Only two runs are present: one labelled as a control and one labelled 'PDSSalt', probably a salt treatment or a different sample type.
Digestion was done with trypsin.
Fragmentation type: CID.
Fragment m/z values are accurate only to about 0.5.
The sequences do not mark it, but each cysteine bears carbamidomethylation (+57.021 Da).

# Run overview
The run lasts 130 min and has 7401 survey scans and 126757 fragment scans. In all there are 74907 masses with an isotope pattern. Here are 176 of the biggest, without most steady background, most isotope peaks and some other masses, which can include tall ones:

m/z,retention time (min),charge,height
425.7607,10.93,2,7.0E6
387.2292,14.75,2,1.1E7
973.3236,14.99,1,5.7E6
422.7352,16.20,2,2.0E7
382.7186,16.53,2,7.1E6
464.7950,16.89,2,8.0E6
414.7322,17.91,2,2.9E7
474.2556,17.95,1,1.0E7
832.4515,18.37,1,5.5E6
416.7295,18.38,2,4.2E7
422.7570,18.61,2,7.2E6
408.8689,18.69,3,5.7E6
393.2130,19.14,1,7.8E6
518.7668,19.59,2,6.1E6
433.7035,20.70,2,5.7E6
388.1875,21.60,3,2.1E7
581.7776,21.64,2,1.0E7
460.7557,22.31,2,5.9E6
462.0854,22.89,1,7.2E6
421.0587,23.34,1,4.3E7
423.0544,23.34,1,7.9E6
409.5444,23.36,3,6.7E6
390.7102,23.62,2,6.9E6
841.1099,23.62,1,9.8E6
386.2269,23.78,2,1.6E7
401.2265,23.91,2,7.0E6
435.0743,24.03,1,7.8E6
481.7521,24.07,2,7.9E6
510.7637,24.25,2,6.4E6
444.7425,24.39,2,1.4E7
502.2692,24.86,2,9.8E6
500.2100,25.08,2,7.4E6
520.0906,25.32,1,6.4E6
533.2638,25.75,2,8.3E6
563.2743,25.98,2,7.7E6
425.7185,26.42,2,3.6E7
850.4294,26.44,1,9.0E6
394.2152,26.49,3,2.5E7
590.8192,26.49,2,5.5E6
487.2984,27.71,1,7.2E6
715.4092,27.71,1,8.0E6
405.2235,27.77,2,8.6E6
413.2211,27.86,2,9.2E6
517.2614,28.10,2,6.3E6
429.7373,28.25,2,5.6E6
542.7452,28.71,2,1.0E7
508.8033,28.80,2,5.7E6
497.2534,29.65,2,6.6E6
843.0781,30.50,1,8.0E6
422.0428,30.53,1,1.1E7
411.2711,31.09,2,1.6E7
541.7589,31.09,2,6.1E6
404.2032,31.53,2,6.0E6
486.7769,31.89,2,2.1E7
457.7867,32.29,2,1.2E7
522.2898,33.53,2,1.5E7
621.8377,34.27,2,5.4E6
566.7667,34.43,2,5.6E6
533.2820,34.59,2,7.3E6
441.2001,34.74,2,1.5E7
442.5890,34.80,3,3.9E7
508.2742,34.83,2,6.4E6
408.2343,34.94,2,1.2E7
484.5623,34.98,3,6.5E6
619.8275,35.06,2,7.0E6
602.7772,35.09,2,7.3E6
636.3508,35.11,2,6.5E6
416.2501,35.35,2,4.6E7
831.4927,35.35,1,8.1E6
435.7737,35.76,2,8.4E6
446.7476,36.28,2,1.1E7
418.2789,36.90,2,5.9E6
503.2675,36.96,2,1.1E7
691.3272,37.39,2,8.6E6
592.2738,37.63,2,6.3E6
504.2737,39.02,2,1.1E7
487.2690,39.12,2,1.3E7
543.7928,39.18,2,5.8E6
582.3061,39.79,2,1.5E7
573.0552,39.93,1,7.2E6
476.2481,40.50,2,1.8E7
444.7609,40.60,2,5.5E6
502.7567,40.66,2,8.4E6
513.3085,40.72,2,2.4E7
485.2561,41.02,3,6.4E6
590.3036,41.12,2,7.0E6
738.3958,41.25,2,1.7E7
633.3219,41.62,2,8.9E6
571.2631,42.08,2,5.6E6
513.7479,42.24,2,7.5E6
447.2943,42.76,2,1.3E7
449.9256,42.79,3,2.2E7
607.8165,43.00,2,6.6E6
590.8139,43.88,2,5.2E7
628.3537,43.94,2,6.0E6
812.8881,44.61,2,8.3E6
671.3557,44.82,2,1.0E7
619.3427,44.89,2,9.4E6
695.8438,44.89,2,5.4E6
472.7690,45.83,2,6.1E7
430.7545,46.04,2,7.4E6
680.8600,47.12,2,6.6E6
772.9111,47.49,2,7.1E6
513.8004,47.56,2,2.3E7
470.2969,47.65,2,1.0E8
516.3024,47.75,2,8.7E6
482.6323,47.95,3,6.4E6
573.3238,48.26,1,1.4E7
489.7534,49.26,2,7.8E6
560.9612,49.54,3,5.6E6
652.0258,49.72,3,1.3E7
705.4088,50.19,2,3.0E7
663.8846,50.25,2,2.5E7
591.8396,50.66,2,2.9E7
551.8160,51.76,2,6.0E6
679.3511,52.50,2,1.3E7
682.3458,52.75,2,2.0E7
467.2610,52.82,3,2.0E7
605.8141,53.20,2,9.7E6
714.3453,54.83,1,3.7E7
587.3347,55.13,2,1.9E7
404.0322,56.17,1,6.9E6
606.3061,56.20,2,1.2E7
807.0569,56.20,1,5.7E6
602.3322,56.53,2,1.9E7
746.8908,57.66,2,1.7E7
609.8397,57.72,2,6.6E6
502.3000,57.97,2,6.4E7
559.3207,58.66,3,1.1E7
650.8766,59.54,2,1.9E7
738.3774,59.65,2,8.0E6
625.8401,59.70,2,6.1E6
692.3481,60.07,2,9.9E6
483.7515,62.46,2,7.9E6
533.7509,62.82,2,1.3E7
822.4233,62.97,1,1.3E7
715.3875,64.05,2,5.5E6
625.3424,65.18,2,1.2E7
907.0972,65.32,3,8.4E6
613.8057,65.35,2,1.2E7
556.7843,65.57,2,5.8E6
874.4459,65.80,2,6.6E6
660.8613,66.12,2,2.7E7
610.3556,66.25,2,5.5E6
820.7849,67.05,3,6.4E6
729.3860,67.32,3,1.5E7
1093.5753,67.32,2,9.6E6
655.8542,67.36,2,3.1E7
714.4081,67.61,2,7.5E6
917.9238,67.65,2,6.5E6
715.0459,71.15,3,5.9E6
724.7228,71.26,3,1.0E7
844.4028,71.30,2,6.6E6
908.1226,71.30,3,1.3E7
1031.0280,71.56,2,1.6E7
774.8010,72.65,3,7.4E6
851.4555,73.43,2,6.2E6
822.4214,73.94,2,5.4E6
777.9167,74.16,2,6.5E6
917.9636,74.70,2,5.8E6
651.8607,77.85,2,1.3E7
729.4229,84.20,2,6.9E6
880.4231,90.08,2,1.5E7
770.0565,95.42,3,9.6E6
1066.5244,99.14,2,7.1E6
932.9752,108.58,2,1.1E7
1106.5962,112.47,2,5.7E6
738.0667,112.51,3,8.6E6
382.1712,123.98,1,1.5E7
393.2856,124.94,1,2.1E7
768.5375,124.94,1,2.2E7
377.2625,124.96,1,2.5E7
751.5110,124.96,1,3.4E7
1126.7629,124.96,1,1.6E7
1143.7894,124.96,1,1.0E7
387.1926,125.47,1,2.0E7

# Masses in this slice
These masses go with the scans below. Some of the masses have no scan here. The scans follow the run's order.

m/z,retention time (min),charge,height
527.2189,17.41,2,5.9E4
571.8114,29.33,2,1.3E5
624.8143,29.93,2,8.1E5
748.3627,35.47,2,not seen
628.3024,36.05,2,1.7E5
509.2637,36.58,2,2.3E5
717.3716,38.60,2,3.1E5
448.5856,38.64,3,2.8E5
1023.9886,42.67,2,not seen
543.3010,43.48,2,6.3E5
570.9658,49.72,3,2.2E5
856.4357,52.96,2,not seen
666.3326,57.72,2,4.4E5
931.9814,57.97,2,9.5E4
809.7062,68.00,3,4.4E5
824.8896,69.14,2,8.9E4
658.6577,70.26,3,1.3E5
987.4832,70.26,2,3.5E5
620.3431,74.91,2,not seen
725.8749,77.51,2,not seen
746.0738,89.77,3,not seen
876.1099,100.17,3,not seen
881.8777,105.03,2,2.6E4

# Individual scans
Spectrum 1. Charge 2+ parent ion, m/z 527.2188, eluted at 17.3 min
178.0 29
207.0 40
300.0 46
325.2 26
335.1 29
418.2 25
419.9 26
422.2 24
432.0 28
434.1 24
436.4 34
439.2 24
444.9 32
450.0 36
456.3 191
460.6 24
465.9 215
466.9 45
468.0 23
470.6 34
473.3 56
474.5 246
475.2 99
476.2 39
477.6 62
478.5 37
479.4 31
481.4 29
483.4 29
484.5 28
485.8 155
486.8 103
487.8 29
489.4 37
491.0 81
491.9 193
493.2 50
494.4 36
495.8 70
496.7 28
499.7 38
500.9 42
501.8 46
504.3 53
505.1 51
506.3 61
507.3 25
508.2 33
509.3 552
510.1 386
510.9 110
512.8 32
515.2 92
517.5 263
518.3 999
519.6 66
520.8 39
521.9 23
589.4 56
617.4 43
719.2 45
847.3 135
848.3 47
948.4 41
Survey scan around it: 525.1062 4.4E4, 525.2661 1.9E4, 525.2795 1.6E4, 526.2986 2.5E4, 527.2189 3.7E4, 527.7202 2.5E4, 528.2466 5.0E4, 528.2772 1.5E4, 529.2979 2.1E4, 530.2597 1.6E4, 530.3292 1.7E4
Fragment assignments: y2 207.0; y3 335.1; b6 719.2; b7 847.3; b8 948.4; b8-H2O++ or y4 465.9; precursor-H2O++ 518.3; b7 isotope 848.3
Rank 1: YHSEAMQTS
Confidence: probable, 95%

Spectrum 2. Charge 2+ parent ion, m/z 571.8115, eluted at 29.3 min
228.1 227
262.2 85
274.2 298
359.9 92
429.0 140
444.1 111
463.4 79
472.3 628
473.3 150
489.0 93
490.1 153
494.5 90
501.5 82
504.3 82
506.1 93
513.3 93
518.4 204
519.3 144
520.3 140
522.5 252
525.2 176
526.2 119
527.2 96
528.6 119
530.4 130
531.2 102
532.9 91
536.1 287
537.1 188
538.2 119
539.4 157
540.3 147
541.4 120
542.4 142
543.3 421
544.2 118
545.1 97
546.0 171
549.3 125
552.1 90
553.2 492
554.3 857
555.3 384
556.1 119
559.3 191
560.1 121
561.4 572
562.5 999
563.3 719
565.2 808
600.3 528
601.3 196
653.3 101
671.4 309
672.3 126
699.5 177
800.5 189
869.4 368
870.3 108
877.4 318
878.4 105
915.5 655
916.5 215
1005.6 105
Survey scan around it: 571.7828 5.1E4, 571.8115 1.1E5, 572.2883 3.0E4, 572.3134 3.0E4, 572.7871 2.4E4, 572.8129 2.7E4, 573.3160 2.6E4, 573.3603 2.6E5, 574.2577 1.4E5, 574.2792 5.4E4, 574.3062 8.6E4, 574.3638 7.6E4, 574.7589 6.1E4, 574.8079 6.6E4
Fragment assignments: y2 262.2; y4 472.3; y5 600.3; y6 699.5; y7 800.5; y8 915.5; y9++ 522.5; b2 228.1; b4 444.1; b5 543.3; b6 671.4; precursor-H2O++ 562.5; y4 isotope 473.3; b5 isotope 544.2; y5 isotope 601.3; b6 isotope 672.3; y8 isotope 916.5
Rank 1: VQDTVQPLSR
Confidence: confident, 99%

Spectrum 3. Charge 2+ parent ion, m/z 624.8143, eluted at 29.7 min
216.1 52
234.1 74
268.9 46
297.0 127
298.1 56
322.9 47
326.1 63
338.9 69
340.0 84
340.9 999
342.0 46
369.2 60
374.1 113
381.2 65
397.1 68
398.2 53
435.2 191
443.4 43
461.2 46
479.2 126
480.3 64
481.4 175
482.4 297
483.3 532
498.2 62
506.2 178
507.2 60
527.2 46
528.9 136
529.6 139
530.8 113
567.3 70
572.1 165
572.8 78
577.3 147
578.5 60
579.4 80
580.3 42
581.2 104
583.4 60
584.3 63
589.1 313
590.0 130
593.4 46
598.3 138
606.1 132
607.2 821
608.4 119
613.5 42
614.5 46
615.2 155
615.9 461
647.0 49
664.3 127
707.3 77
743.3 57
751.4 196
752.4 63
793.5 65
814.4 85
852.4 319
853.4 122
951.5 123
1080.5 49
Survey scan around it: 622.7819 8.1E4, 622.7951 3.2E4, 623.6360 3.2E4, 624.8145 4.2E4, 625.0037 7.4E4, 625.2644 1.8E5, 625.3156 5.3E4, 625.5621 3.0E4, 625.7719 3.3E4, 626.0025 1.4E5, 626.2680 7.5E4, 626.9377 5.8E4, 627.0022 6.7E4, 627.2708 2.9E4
Fragment assignments: y3 435.2; y4 506.2; y5 577.3; y6 664.3; y7 751.4; y8 852.4; y9 951.5; y10 1080.5; y11++ 589.1; b3 298.1; b4 397.1; b5 498.2; b8 743.3; b9 814.4; b6-H2O 567.3; a4 369.2; precursor-H2O++ 615.9; y4 isotope 507.2; y5 isotope 578.5; y7 isotope 752.4; y8 isotope 853.4
Rank 1: APEVTSSAAPYR
Confidence: confident, 99%

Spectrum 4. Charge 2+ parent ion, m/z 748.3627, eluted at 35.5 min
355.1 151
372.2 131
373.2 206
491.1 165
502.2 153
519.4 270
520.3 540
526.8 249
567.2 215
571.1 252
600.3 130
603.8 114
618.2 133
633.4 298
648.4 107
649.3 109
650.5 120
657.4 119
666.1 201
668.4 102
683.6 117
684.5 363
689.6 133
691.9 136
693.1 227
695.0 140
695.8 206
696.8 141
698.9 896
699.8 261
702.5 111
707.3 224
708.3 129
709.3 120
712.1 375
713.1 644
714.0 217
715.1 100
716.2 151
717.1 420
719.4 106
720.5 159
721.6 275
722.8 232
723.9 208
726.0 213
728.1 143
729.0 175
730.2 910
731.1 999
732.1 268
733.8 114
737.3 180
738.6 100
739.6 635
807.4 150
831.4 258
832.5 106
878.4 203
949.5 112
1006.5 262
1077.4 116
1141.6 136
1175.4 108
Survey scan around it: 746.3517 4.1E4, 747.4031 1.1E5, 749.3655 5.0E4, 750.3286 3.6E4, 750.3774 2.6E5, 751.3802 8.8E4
Fragment assignments: y7 807.4; y8 878.4; y9 949.5; y10 1006.5; y11 1077.4; b7-H2O 600.3; a6 519.4; b7 or y13++ 618.2; precursor-H2O++ 739.6
Rank 1: FIGTAGAANSTM(+15.99)NPK
Confidence: probable, 90%

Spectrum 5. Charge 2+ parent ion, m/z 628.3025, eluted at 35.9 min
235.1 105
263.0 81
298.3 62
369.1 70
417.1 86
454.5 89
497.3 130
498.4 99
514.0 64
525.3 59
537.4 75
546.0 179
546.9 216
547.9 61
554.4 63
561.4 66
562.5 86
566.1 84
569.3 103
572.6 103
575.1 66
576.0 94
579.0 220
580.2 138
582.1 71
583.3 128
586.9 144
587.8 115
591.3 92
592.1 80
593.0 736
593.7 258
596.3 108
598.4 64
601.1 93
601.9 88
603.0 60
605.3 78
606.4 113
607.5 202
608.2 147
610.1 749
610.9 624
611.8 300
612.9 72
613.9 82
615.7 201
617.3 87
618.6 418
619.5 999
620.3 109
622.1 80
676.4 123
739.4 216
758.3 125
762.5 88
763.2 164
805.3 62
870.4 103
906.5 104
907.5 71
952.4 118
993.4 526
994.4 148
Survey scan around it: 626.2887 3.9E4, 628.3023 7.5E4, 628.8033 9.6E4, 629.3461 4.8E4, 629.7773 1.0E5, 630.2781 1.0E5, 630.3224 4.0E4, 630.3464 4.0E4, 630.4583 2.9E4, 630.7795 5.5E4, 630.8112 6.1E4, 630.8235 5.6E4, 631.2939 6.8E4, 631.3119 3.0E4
Fragment assignments: y3 417.1; y5 676.4; y6 805.3; y7 906.5; y8 993.4; y8++ 497.3; y9++ 579.0; b2 263.0; b8 952.4; a2 235.1; precursor-H2O++ 619.5; y7 isotope 907.5; y8 isotope 994.4
Rank 1: VYSTECVIER
Confidence: confident, 99%

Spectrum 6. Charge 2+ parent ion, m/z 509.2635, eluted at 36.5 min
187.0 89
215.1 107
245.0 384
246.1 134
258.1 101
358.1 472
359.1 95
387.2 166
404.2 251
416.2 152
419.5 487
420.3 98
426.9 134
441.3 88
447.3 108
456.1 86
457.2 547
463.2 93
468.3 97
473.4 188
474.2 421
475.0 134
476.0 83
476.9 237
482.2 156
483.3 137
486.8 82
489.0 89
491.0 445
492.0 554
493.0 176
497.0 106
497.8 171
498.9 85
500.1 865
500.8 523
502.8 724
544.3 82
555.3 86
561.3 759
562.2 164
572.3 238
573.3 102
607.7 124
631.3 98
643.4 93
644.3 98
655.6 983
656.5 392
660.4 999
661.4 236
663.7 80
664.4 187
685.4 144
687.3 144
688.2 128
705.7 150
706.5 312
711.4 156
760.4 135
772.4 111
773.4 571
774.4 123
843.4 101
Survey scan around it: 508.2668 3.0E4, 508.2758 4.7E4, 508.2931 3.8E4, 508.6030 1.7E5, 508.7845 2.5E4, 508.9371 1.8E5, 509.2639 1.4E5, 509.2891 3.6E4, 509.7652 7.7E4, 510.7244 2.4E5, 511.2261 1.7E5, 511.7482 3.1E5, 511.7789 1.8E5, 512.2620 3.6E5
Fragment assignments: y4 474.2; y5 561.3; y6 660.4; y7 773.4; y7++ 387.2; b2 245.0; b3 358.1; b4 457.2; b7 772.4; b8 843.4; y6-NH3 643.4; precursor-H2O++ 500.1; b3 isotope 359.1; y4 isotope 475.0; y5 isotope 562.2; y6 isotope 661.4; y7 isotope 774.4
Rank 1: DEIVSEVAR
Confidence: confident, 99%

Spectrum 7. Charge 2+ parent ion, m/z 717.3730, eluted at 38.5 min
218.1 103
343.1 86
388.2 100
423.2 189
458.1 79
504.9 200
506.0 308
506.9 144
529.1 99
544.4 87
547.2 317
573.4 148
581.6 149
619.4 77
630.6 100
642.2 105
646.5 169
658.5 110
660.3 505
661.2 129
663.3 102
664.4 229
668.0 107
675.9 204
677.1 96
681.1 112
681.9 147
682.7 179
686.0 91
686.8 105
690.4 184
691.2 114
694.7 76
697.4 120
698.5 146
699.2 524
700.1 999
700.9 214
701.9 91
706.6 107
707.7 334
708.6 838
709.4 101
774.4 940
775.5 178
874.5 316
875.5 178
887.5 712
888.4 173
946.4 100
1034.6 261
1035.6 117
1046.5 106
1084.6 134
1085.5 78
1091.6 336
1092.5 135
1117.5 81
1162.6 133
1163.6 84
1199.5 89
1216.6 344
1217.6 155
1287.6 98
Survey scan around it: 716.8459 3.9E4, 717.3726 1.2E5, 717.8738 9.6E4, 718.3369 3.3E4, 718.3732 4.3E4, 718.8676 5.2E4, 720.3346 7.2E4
Fragment assignments: y2 218.1; y4 388.2; y6 573.4; y8 774.4; y9 887.5; y10 1034.6; y11 1091.6; y12 1162.6; y13++ 646.5; y14++ 681.9; b4 343.1; b6 547.2; b11 1046.5; b12 1117.5; b13 1216.6; b14 1287.6; b13-NH3 1199.5; b7-H2O or y7-H2O 642.2; y7 or b7 660.3; precursor-H2O++ 708.6; y8 isotope 775.5; y9 isotope 888.4; y10 isotope 1035.6; y11 isotope 1092.5; y12 isotope 1163.6; b13 isotope 1217.6
Rank 1: AAEAGFINSNAAVAK
Confidence: confident, 99%

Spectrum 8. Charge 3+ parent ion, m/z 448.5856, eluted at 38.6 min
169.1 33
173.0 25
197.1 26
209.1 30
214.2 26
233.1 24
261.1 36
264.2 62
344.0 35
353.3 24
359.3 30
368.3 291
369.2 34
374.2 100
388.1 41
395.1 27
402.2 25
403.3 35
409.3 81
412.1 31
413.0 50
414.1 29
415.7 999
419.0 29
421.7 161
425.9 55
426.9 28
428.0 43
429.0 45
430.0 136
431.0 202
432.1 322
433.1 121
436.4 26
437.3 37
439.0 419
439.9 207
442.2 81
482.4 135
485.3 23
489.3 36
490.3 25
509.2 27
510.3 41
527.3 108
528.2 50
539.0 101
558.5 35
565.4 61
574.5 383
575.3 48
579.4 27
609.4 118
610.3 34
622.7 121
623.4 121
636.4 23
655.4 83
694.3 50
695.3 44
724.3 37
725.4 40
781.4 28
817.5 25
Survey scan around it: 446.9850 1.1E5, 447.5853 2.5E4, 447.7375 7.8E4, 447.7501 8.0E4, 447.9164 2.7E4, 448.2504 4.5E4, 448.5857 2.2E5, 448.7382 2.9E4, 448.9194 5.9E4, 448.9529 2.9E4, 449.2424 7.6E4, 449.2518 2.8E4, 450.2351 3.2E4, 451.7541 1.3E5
Fragment assignments: y4 430.0; y5 527.3; y7++ 368.3; y9++ 482.4; y10++ 539.0; y11++ 574.5; y12++ 622.7; y12+++ 415.7; b2 197.1; b6 609.4; b8 817.5; b8++ 409.3; y5-H2O 509.2; a2 169.1; y5 isotope 528.2; b6 isotope 610.3
Rank 1: VPALLDAHPSAPR
Confidence: confident, 99%

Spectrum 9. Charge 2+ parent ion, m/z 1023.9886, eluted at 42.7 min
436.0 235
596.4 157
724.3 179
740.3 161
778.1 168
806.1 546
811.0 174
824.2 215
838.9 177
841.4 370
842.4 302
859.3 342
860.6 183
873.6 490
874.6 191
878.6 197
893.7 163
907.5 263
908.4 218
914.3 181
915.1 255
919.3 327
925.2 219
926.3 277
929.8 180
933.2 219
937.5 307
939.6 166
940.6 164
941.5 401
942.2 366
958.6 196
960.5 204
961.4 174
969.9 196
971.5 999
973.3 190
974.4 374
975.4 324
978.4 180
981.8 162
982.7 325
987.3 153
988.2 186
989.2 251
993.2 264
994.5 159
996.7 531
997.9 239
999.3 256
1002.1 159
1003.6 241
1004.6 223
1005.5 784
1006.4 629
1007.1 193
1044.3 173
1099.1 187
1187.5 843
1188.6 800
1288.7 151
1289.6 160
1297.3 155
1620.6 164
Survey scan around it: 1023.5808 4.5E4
Fragment assignments: y8 878.6; y9 993.2; y11 1187.5; y12 1288.7; b8 859.3; b7-H2O 740.3; b8-H2O 841.4; y11 isotope 1188.6
Rank 1: ILAESDETPPDCSTAVVNK with an M+1 precursor
Confidence: probable, 85%

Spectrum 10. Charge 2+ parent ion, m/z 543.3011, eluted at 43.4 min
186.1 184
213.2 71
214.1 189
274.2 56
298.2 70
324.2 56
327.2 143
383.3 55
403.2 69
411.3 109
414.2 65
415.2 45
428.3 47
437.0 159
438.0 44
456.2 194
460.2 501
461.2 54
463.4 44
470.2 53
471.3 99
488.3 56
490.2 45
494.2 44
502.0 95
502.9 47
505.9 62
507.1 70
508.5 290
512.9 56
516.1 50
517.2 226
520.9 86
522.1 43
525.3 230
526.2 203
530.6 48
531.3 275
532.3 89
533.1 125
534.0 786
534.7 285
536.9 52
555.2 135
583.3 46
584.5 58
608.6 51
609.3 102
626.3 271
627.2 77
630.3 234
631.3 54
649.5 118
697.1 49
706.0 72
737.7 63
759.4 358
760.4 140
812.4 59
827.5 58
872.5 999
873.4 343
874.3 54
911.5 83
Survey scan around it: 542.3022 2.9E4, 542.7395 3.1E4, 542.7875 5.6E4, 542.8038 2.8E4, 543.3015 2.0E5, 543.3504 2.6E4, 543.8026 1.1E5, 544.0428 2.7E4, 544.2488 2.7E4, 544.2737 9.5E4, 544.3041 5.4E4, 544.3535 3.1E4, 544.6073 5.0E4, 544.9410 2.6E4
Fragment assignments: y2 274.2; y3 403.2; y4 460.2; y5 531.3; y6 630.3; y7 759.4; y8 872.5; y8++ 437.0; b2 214.1; b3 327.2; b4 456.2; b5 555.2; b6 626.3; b8 812.4; b9 911.5; b6-NH3 609.3; a2 186.1; precursor-H2O++ 534.0; y4 isotope 461.2; y5 isotope 532.3; b6 isotope 627.2; y6 isotope 631.3; y7 isotope 760.4; y8 isotope 873.4
Rank 1: NVLEVAGEVR
Confidence: confident, 99%

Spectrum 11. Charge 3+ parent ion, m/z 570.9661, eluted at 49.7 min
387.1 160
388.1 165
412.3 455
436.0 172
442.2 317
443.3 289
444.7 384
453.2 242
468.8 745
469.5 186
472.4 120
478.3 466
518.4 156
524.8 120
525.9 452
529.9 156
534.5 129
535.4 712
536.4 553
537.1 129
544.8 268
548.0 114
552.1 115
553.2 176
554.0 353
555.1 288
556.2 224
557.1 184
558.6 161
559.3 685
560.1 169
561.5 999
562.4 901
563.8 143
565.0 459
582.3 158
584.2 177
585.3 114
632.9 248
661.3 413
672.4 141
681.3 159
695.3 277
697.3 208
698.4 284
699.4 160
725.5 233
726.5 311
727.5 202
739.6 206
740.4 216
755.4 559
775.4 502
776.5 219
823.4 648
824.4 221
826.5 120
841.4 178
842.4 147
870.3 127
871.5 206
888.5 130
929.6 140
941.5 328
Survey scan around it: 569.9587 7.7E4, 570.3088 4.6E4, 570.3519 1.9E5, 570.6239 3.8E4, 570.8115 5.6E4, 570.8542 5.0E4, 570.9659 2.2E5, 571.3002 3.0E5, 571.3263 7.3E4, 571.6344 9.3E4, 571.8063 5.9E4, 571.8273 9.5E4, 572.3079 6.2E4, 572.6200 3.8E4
Fragment assignments: y7 661.3; y8 775.4; y8++ 388.1; y9 888.5; y9++ 444.7; b4 453.2; b5 582.3; b7 823.4; b7++ 412.3; b8++ 468.8; b9++ 525.9; b14++ 725.5; b6 or y13++ 695.3; y8 isotope 776.5; b7 isotope 824.4
Rank 1: AHLMEIQINGGTIADK
Confidence: confident, 99%

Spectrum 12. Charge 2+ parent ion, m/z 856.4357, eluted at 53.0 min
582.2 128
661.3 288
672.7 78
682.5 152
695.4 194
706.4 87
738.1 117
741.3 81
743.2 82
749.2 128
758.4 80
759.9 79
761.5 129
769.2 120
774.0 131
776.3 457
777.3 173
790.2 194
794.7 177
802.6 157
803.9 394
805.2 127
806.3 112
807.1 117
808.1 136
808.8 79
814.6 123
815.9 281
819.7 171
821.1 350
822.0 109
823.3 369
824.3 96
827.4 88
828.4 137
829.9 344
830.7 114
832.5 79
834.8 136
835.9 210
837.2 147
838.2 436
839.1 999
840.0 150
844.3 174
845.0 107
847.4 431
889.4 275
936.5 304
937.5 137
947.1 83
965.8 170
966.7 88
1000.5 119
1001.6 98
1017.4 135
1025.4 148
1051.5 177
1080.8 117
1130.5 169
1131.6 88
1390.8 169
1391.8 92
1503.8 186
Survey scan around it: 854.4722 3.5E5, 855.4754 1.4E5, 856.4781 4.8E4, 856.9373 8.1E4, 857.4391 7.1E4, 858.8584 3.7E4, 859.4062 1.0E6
Relative to scan 11, this peptide measures about 0.98 Da heavier. The peaks in common include scan 11's b5, b7 and y7.
Fragment assignments: y7 661.3; y8 776.3; y9 889.4; y10 1017.4; y11 1130.5; y13 1390.8; y14 1503.8; y15++ 821.1; b5 582.2; b6 695.4; b7 823.3; b8 936.5; b9 1051.5; y8-H2O 758.4; precursor-H2O++ 847.4; y8 isotope 777.3; b7 isotope 824.3; b8 isotope 937.5; y11 isotope 1131.6; y13 isotope 1391.8
Rank 1: AHLMEIQIN(+0.98)GGTIADK
Confidence: confident, 99%

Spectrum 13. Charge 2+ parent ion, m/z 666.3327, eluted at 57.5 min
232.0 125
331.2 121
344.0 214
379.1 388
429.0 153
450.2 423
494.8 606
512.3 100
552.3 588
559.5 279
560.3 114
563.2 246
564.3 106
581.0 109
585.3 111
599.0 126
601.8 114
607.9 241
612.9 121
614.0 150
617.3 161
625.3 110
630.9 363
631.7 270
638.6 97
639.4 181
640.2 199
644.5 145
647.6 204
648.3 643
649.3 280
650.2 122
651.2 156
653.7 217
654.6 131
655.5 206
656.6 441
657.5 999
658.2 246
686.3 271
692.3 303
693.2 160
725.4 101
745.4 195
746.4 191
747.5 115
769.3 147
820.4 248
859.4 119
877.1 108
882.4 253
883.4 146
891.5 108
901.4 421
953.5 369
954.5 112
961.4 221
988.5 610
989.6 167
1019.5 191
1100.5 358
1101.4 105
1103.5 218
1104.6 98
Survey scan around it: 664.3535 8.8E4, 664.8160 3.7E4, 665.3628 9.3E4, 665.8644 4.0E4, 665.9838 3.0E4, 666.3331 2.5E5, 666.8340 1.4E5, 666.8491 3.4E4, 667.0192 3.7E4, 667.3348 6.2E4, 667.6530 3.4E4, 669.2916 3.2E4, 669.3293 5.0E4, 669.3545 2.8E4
Fragment assignments: y2 232.0; y3 379.1; y4 450.2; y5 563.2; y6 692.3; y7 820.4; y8 891.5; y9 988.5; y9++ 494.8; y10 1103.5; y10++ 552.3; b3 344.0; b5 512.3; b6 640.2; b7 769.3; b8 882.4; b9 953.5; b10 1100.5; precursor-H2O++ 657.5; y5 isotope 564.3; y6 isotope 693.2; b8 isotope 883.4; b9 isotope 954.5; y9 isotope 989.6; b10 isotope 1101.4; y10 isotope 1104.6
Rank 1: LDDPAQELAFGR
Confidence: confident, 99%

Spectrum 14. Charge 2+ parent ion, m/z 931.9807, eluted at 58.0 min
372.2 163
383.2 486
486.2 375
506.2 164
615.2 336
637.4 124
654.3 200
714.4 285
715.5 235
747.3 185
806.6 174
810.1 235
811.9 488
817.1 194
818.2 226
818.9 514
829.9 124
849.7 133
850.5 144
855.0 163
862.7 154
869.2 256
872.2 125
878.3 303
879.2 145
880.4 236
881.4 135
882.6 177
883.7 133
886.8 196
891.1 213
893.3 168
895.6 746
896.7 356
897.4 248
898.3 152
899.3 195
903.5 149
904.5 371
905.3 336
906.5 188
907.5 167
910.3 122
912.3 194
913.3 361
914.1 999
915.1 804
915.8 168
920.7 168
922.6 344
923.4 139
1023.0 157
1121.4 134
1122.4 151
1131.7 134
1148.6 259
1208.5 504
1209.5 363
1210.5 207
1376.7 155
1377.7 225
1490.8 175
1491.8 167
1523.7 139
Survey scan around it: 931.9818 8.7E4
Fragment assignments: y3 372.2; y4 486.2; y5 615.2; y6 714.4; y9 1121.4; y10 1208.5; b6 654.3; b10 1148.6; b12 1376.7; b13 1490.8; b6-NH3 637.4; b10-NH3 1131.7; precursor-H2O++ 922.6; y10 isotope 1209.5; b13 isotope 1491.8
Rank 1: IILSNLSDEYVENPQK with an M+1 precursor
Confidence: probable, 90%

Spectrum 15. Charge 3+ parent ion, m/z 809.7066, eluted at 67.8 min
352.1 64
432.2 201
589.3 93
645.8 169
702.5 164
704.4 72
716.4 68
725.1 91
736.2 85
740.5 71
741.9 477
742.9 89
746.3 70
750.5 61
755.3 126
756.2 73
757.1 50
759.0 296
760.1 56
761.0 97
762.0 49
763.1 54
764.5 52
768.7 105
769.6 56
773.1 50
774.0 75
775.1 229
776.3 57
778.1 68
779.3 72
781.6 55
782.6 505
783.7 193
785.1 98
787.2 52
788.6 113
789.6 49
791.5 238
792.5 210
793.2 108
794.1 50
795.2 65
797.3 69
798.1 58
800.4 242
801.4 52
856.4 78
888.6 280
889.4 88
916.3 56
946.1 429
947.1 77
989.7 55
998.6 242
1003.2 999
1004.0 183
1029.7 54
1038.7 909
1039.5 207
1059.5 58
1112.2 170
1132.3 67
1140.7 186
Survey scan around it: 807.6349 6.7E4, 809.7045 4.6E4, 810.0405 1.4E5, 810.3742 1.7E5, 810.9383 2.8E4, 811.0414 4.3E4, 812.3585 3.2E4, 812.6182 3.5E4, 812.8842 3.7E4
Fragment assignments: y3 432.2; y9++ 589.3; y10++ 645.8; y11++ 702.5; y12++ 759.0; y14++ 888.6; y15++ 946.1; y16++ 1003.2; y17++ 1038.7; y18++ 1112.2; y18+++ 741.9; y19++ 1140.7; y19+++ 761.0; b17++ 998.6; y8-NH3 1059.5; b7-NH3 795.2; b13-H2O++ 725.1
Rank 1: FGFANDCVLILTDEERDPCR
Confidence: confident, 99%

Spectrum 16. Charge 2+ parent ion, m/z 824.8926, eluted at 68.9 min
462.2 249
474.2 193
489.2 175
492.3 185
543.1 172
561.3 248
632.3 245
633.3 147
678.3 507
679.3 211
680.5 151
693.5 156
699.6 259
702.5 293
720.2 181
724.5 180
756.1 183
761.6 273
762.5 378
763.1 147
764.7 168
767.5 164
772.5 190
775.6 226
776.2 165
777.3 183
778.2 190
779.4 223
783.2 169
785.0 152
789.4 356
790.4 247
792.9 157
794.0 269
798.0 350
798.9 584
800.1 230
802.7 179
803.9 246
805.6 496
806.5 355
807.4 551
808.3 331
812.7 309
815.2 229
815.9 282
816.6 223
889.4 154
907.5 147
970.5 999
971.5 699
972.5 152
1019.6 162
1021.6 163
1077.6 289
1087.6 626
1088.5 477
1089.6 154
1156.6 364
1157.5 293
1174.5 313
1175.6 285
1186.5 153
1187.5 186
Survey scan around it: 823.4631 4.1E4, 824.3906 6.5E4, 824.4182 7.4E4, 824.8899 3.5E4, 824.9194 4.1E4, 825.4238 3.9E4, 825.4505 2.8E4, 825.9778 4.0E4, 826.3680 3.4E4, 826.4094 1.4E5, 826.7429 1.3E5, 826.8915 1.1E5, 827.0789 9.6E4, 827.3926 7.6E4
Fragment assignments: y3 462.2; y5 632.3; y7 889.4; y9 1087.6; y10 1174.5; y13++ 702.5; b5 474.2; b12 1186.5; b6-H2O 543.1; y4 or b6 561.3; precursor-H2O++ 815.2; y9 isotope 1088.5; y10 isotope 1175.6
Rank 1: DETGASPTAWAVWTR with an M+1 precursor
Confidence: confident, 99%

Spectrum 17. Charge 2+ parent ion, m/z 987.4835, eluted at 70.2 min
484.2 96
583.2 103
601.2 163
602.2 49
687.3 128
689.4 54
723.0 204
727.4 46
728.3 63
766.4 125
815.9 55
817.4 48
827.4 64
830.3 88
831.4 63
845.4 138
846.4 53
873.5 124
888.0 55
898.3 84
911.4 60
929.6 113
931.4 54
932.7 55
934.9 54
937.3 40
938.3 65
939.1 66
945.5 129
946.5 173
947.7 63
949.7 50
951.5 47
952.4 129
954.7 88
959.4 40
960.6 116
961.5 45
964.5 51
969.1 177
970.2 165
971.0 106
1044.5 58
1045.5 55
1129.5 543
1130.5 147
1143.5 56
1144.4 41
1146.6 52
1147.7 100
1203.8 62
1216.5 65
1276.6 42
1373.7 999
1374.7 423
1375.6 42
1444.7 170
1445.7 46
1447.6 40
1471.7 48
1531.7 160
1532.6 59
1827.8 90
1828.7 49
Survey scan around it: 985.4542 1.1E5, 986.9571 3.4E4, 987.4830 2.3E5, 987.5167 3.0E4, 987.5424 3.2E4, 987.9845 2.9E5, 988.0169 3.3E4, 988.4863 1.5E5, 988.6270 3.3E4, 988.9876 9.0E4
Fragment assignments: y5 689.4; y6 817.4; y7 931.4; y9 1129.5; y10 1276.6; y11 1373.7; y11++ 687.3; y12 1444.7; y12++ 723.0; y13 1531.7; y13++ 766.4; y14++ 815.9; y15++ 873.5; b6 601.2; b8 845.4; b13 1471.7; b16 1827.8; b6-H2O 583.2; b8-H2O 827.4; b6 isotope 602.2; b8 isotope 846.4; y9 isotope 1130.5; y11 isotope 1374.7; y12 isotope 1445.7; y13 isotope 1532.6; b16 isotope 1828.7
Rank 1: DIDVSAPFPTNQWQEVK
Confidence: confident, 99%

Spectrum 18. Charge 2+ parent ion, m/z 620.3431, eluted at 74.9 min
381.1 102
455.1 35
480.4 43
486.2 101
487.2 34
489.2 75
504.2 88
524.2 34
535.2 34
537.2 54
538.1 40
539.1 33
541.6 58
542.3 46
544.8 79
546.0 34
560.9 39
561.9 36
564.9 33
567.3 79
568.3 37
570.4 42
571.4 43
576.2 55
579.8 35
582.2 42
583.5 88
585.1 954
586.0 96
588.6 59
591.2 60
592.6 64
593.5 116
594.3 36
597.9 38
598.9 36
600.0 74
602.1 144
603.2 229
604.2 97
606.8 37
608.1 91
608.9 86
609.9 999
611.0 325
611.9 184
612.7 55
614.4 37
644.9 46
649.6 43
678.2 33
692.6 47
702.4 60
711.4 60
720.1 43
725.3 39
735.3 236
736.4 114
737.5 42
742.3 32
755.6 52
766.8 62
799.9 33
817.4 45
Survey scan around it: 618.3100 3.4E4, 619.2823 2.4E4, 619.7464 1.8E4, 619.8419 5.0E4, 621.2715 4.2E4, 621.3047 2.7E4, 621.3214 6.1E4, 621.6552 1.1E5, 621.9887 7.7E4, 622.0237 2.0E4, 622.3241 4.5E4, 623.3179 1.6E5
Fragment assignments: y5 537.2; y7 735.3; b5 504.2; b6 603.2; b7 702.4; b5-H2O 486.2; b6-H2O 585.1; b5-H2O isotope 487.2; b6-H2O isotope 586.0; b6 isotope 604.2; y7 isotope 736.4
Rank 1: GVFTVVVDAFGK with an M+1 precursor
Confidence: probable, 95%

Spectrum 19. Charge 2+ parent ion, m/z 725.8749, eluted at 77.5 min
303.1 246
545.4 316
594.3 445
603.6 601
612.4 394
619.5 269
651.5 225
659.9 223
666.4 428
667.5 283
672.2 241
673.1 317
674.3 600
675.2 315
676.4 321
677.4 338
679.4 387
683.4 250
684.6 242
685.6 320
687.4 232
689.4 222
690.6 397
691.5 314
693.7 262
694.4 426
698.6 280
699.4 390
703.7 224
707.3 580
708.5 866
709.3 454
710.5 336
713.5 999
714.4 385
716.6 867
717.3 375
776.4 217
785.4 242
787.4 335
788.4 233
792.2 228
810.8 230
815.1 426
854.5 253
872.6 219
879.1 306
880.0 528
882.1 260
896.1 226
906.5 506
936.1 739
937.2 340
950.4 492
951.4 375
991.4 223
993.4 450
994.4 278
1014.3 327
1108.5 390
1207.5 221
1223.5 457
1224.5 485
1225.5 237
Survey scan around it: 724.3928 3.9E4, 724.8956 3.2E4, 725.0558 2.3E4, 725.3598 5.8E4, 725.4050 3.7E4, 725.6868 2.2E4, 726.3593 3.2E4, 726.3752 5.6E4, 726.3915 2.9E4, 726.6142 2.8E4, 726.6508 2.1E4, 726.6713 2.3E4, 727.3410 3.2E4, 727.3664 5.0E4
Fragment assignments: y6 666.4; y10 1108.5; y11 1207.5; b6 672.2; b7 785.4; precursor-H2O++ 716.6
Rank 1: DQVTDLLFLDSGK
Confidence: probable, 90%

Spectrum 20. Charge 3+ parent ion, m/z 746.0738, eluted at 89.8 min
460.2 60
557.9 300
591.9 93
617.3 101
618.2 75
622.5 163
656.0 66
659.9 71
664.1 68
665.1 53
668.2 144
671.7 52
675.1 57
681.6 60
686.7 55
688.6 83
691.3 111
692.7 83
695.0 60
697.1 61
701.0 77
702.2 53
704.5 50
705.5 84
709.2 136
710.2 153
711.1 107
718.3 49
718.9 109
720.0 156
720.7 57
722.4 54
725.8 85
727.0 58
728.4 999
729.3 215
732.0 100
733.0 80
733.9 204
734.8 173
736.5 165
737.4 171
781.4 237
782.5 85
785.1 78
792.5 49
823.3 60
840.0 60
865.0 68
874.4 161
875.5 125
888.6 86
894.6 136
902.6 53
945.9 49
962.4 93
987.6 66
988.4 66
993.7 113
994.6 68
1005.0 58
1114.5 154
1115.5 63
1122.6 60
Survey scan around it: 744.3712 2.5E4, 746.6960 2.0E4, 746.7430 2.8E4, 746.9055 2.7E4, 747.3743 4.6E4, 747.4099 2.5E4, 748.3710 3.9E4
Fragment assignments: y10 1114.5; y10++ 557.9; y11++ 622.5; y13++ 728.4; y14++ 785.1; y17++ 962.4; b6 668.2; b8 894.6; b9 993.7; b10 1122.6; b16++ 874.4; b7 or b14++ 781.4; b9 isotope 994.6; y10 isotope 1115.5
Rank 1: ALQELLILVEPIDNANDLDK
Confidence: probable, 90%

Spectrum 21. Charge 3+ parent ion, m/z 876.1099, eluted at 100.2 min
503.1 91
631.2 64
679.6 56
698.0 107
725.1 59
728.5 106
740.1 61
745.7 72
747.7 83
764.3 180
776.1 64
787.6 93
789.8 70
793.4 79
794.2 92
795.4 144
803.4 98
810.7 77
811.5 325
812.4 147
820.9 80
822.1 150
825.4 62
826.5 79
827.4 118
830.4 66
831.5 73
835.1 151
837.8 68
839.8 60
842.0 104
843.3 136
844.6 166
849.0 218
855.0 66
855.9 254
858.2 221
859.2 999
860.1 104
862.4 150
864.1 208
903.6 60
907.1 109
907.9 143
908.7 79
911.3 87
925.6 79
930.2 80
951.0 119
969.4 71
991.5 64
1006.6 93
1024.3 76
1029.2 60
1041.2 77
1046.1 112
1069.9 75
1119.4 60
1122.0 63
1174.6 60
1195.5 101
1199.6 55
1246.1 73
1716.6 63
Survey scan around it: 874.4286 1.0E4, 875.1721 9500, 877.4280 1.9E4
Fragment assignments: y7 811.5; y15++ 844.6; b15++ 858.2; b16++ 907.9; b19++ 1069.9; y7-H2O 793.4; y7 isotope 812.4
Rank 1: IDVVGFCFLDLASDYVPPEELVK with an M+1 precursor
Confidence: possible, 60%

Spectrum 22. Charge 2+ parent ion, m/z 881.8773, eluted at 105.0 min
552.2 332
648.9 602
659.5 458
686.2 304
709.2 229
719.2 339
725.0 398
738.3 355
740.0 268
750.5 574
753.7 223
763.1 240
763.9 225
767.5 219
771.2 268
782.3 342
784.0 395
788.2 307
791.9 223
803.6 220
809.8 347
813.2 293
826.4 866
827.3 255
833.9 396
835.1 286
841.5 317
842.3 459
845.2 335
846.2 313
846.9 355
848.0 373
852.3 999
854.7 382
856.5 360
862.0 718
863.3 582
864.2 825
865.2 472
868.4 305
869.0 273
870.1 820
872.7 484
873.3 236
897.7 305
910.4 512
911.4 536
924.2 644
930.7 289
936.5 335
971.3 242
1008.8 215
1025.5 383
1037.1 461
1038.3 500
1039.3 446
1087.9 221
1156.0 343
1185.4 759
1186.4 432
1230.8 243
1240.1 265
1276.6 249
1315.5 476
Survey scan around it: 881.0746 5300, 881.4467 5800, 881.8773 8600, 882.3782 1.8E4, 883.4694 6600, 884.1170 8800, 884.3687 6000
Fragment assignments: no ion series assigned
Rank 1: not identified

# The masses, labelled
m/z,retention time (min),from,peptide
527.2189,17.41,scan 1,YHSEAMQTS
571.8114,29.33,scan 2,VQDTVQPLSR
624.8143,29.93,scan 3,APEVTSSAAPYR
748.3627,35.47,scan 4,FIGTAGAANSTM(+15.99)NPK
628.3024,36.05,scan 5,VYSTECVIER
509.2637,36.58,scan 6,DEIVSEVAR
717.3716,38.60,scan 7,AAEAGFINSNAAVAK
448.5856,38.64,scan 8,VPALLDAHPSAPR
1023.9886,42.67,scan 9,ILAESDETPPDCSTAVVNK with an M+1 precursor
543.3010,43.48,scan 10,NVLEVAGEVR
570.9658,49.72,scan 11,AHLMEIQINGGTIADK
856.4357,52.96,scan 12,AHLMEIQIN(+0.98)GGTIADK
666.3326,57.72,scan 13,LDDPAQELAFGR
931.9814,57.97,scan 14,IILSNLSDEYVENPQK with an M+1 precursor
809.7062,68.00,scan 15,FGFANDCVLILTDEERDPCR
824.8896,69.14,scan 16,DETGASPTAWAVWTR with an M+1 precursor
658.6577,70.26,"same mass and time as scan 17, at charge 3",DIDVSAPFPTNQWQEVK
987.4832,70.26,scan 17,DIDVSAPFPTNQWQEVK
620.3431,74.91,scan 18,GVFTVVVDAFGK with an M+1 precursor
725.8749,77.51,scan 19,DQVTDLLFLDSGK
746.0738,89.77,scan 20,ALQELLILVEPIDNANDLDK
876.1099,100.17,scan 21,IDVVGFCFLDLASDYVPPEELVK with an M+1 precursor (uncertain)
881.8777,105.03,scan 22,unknown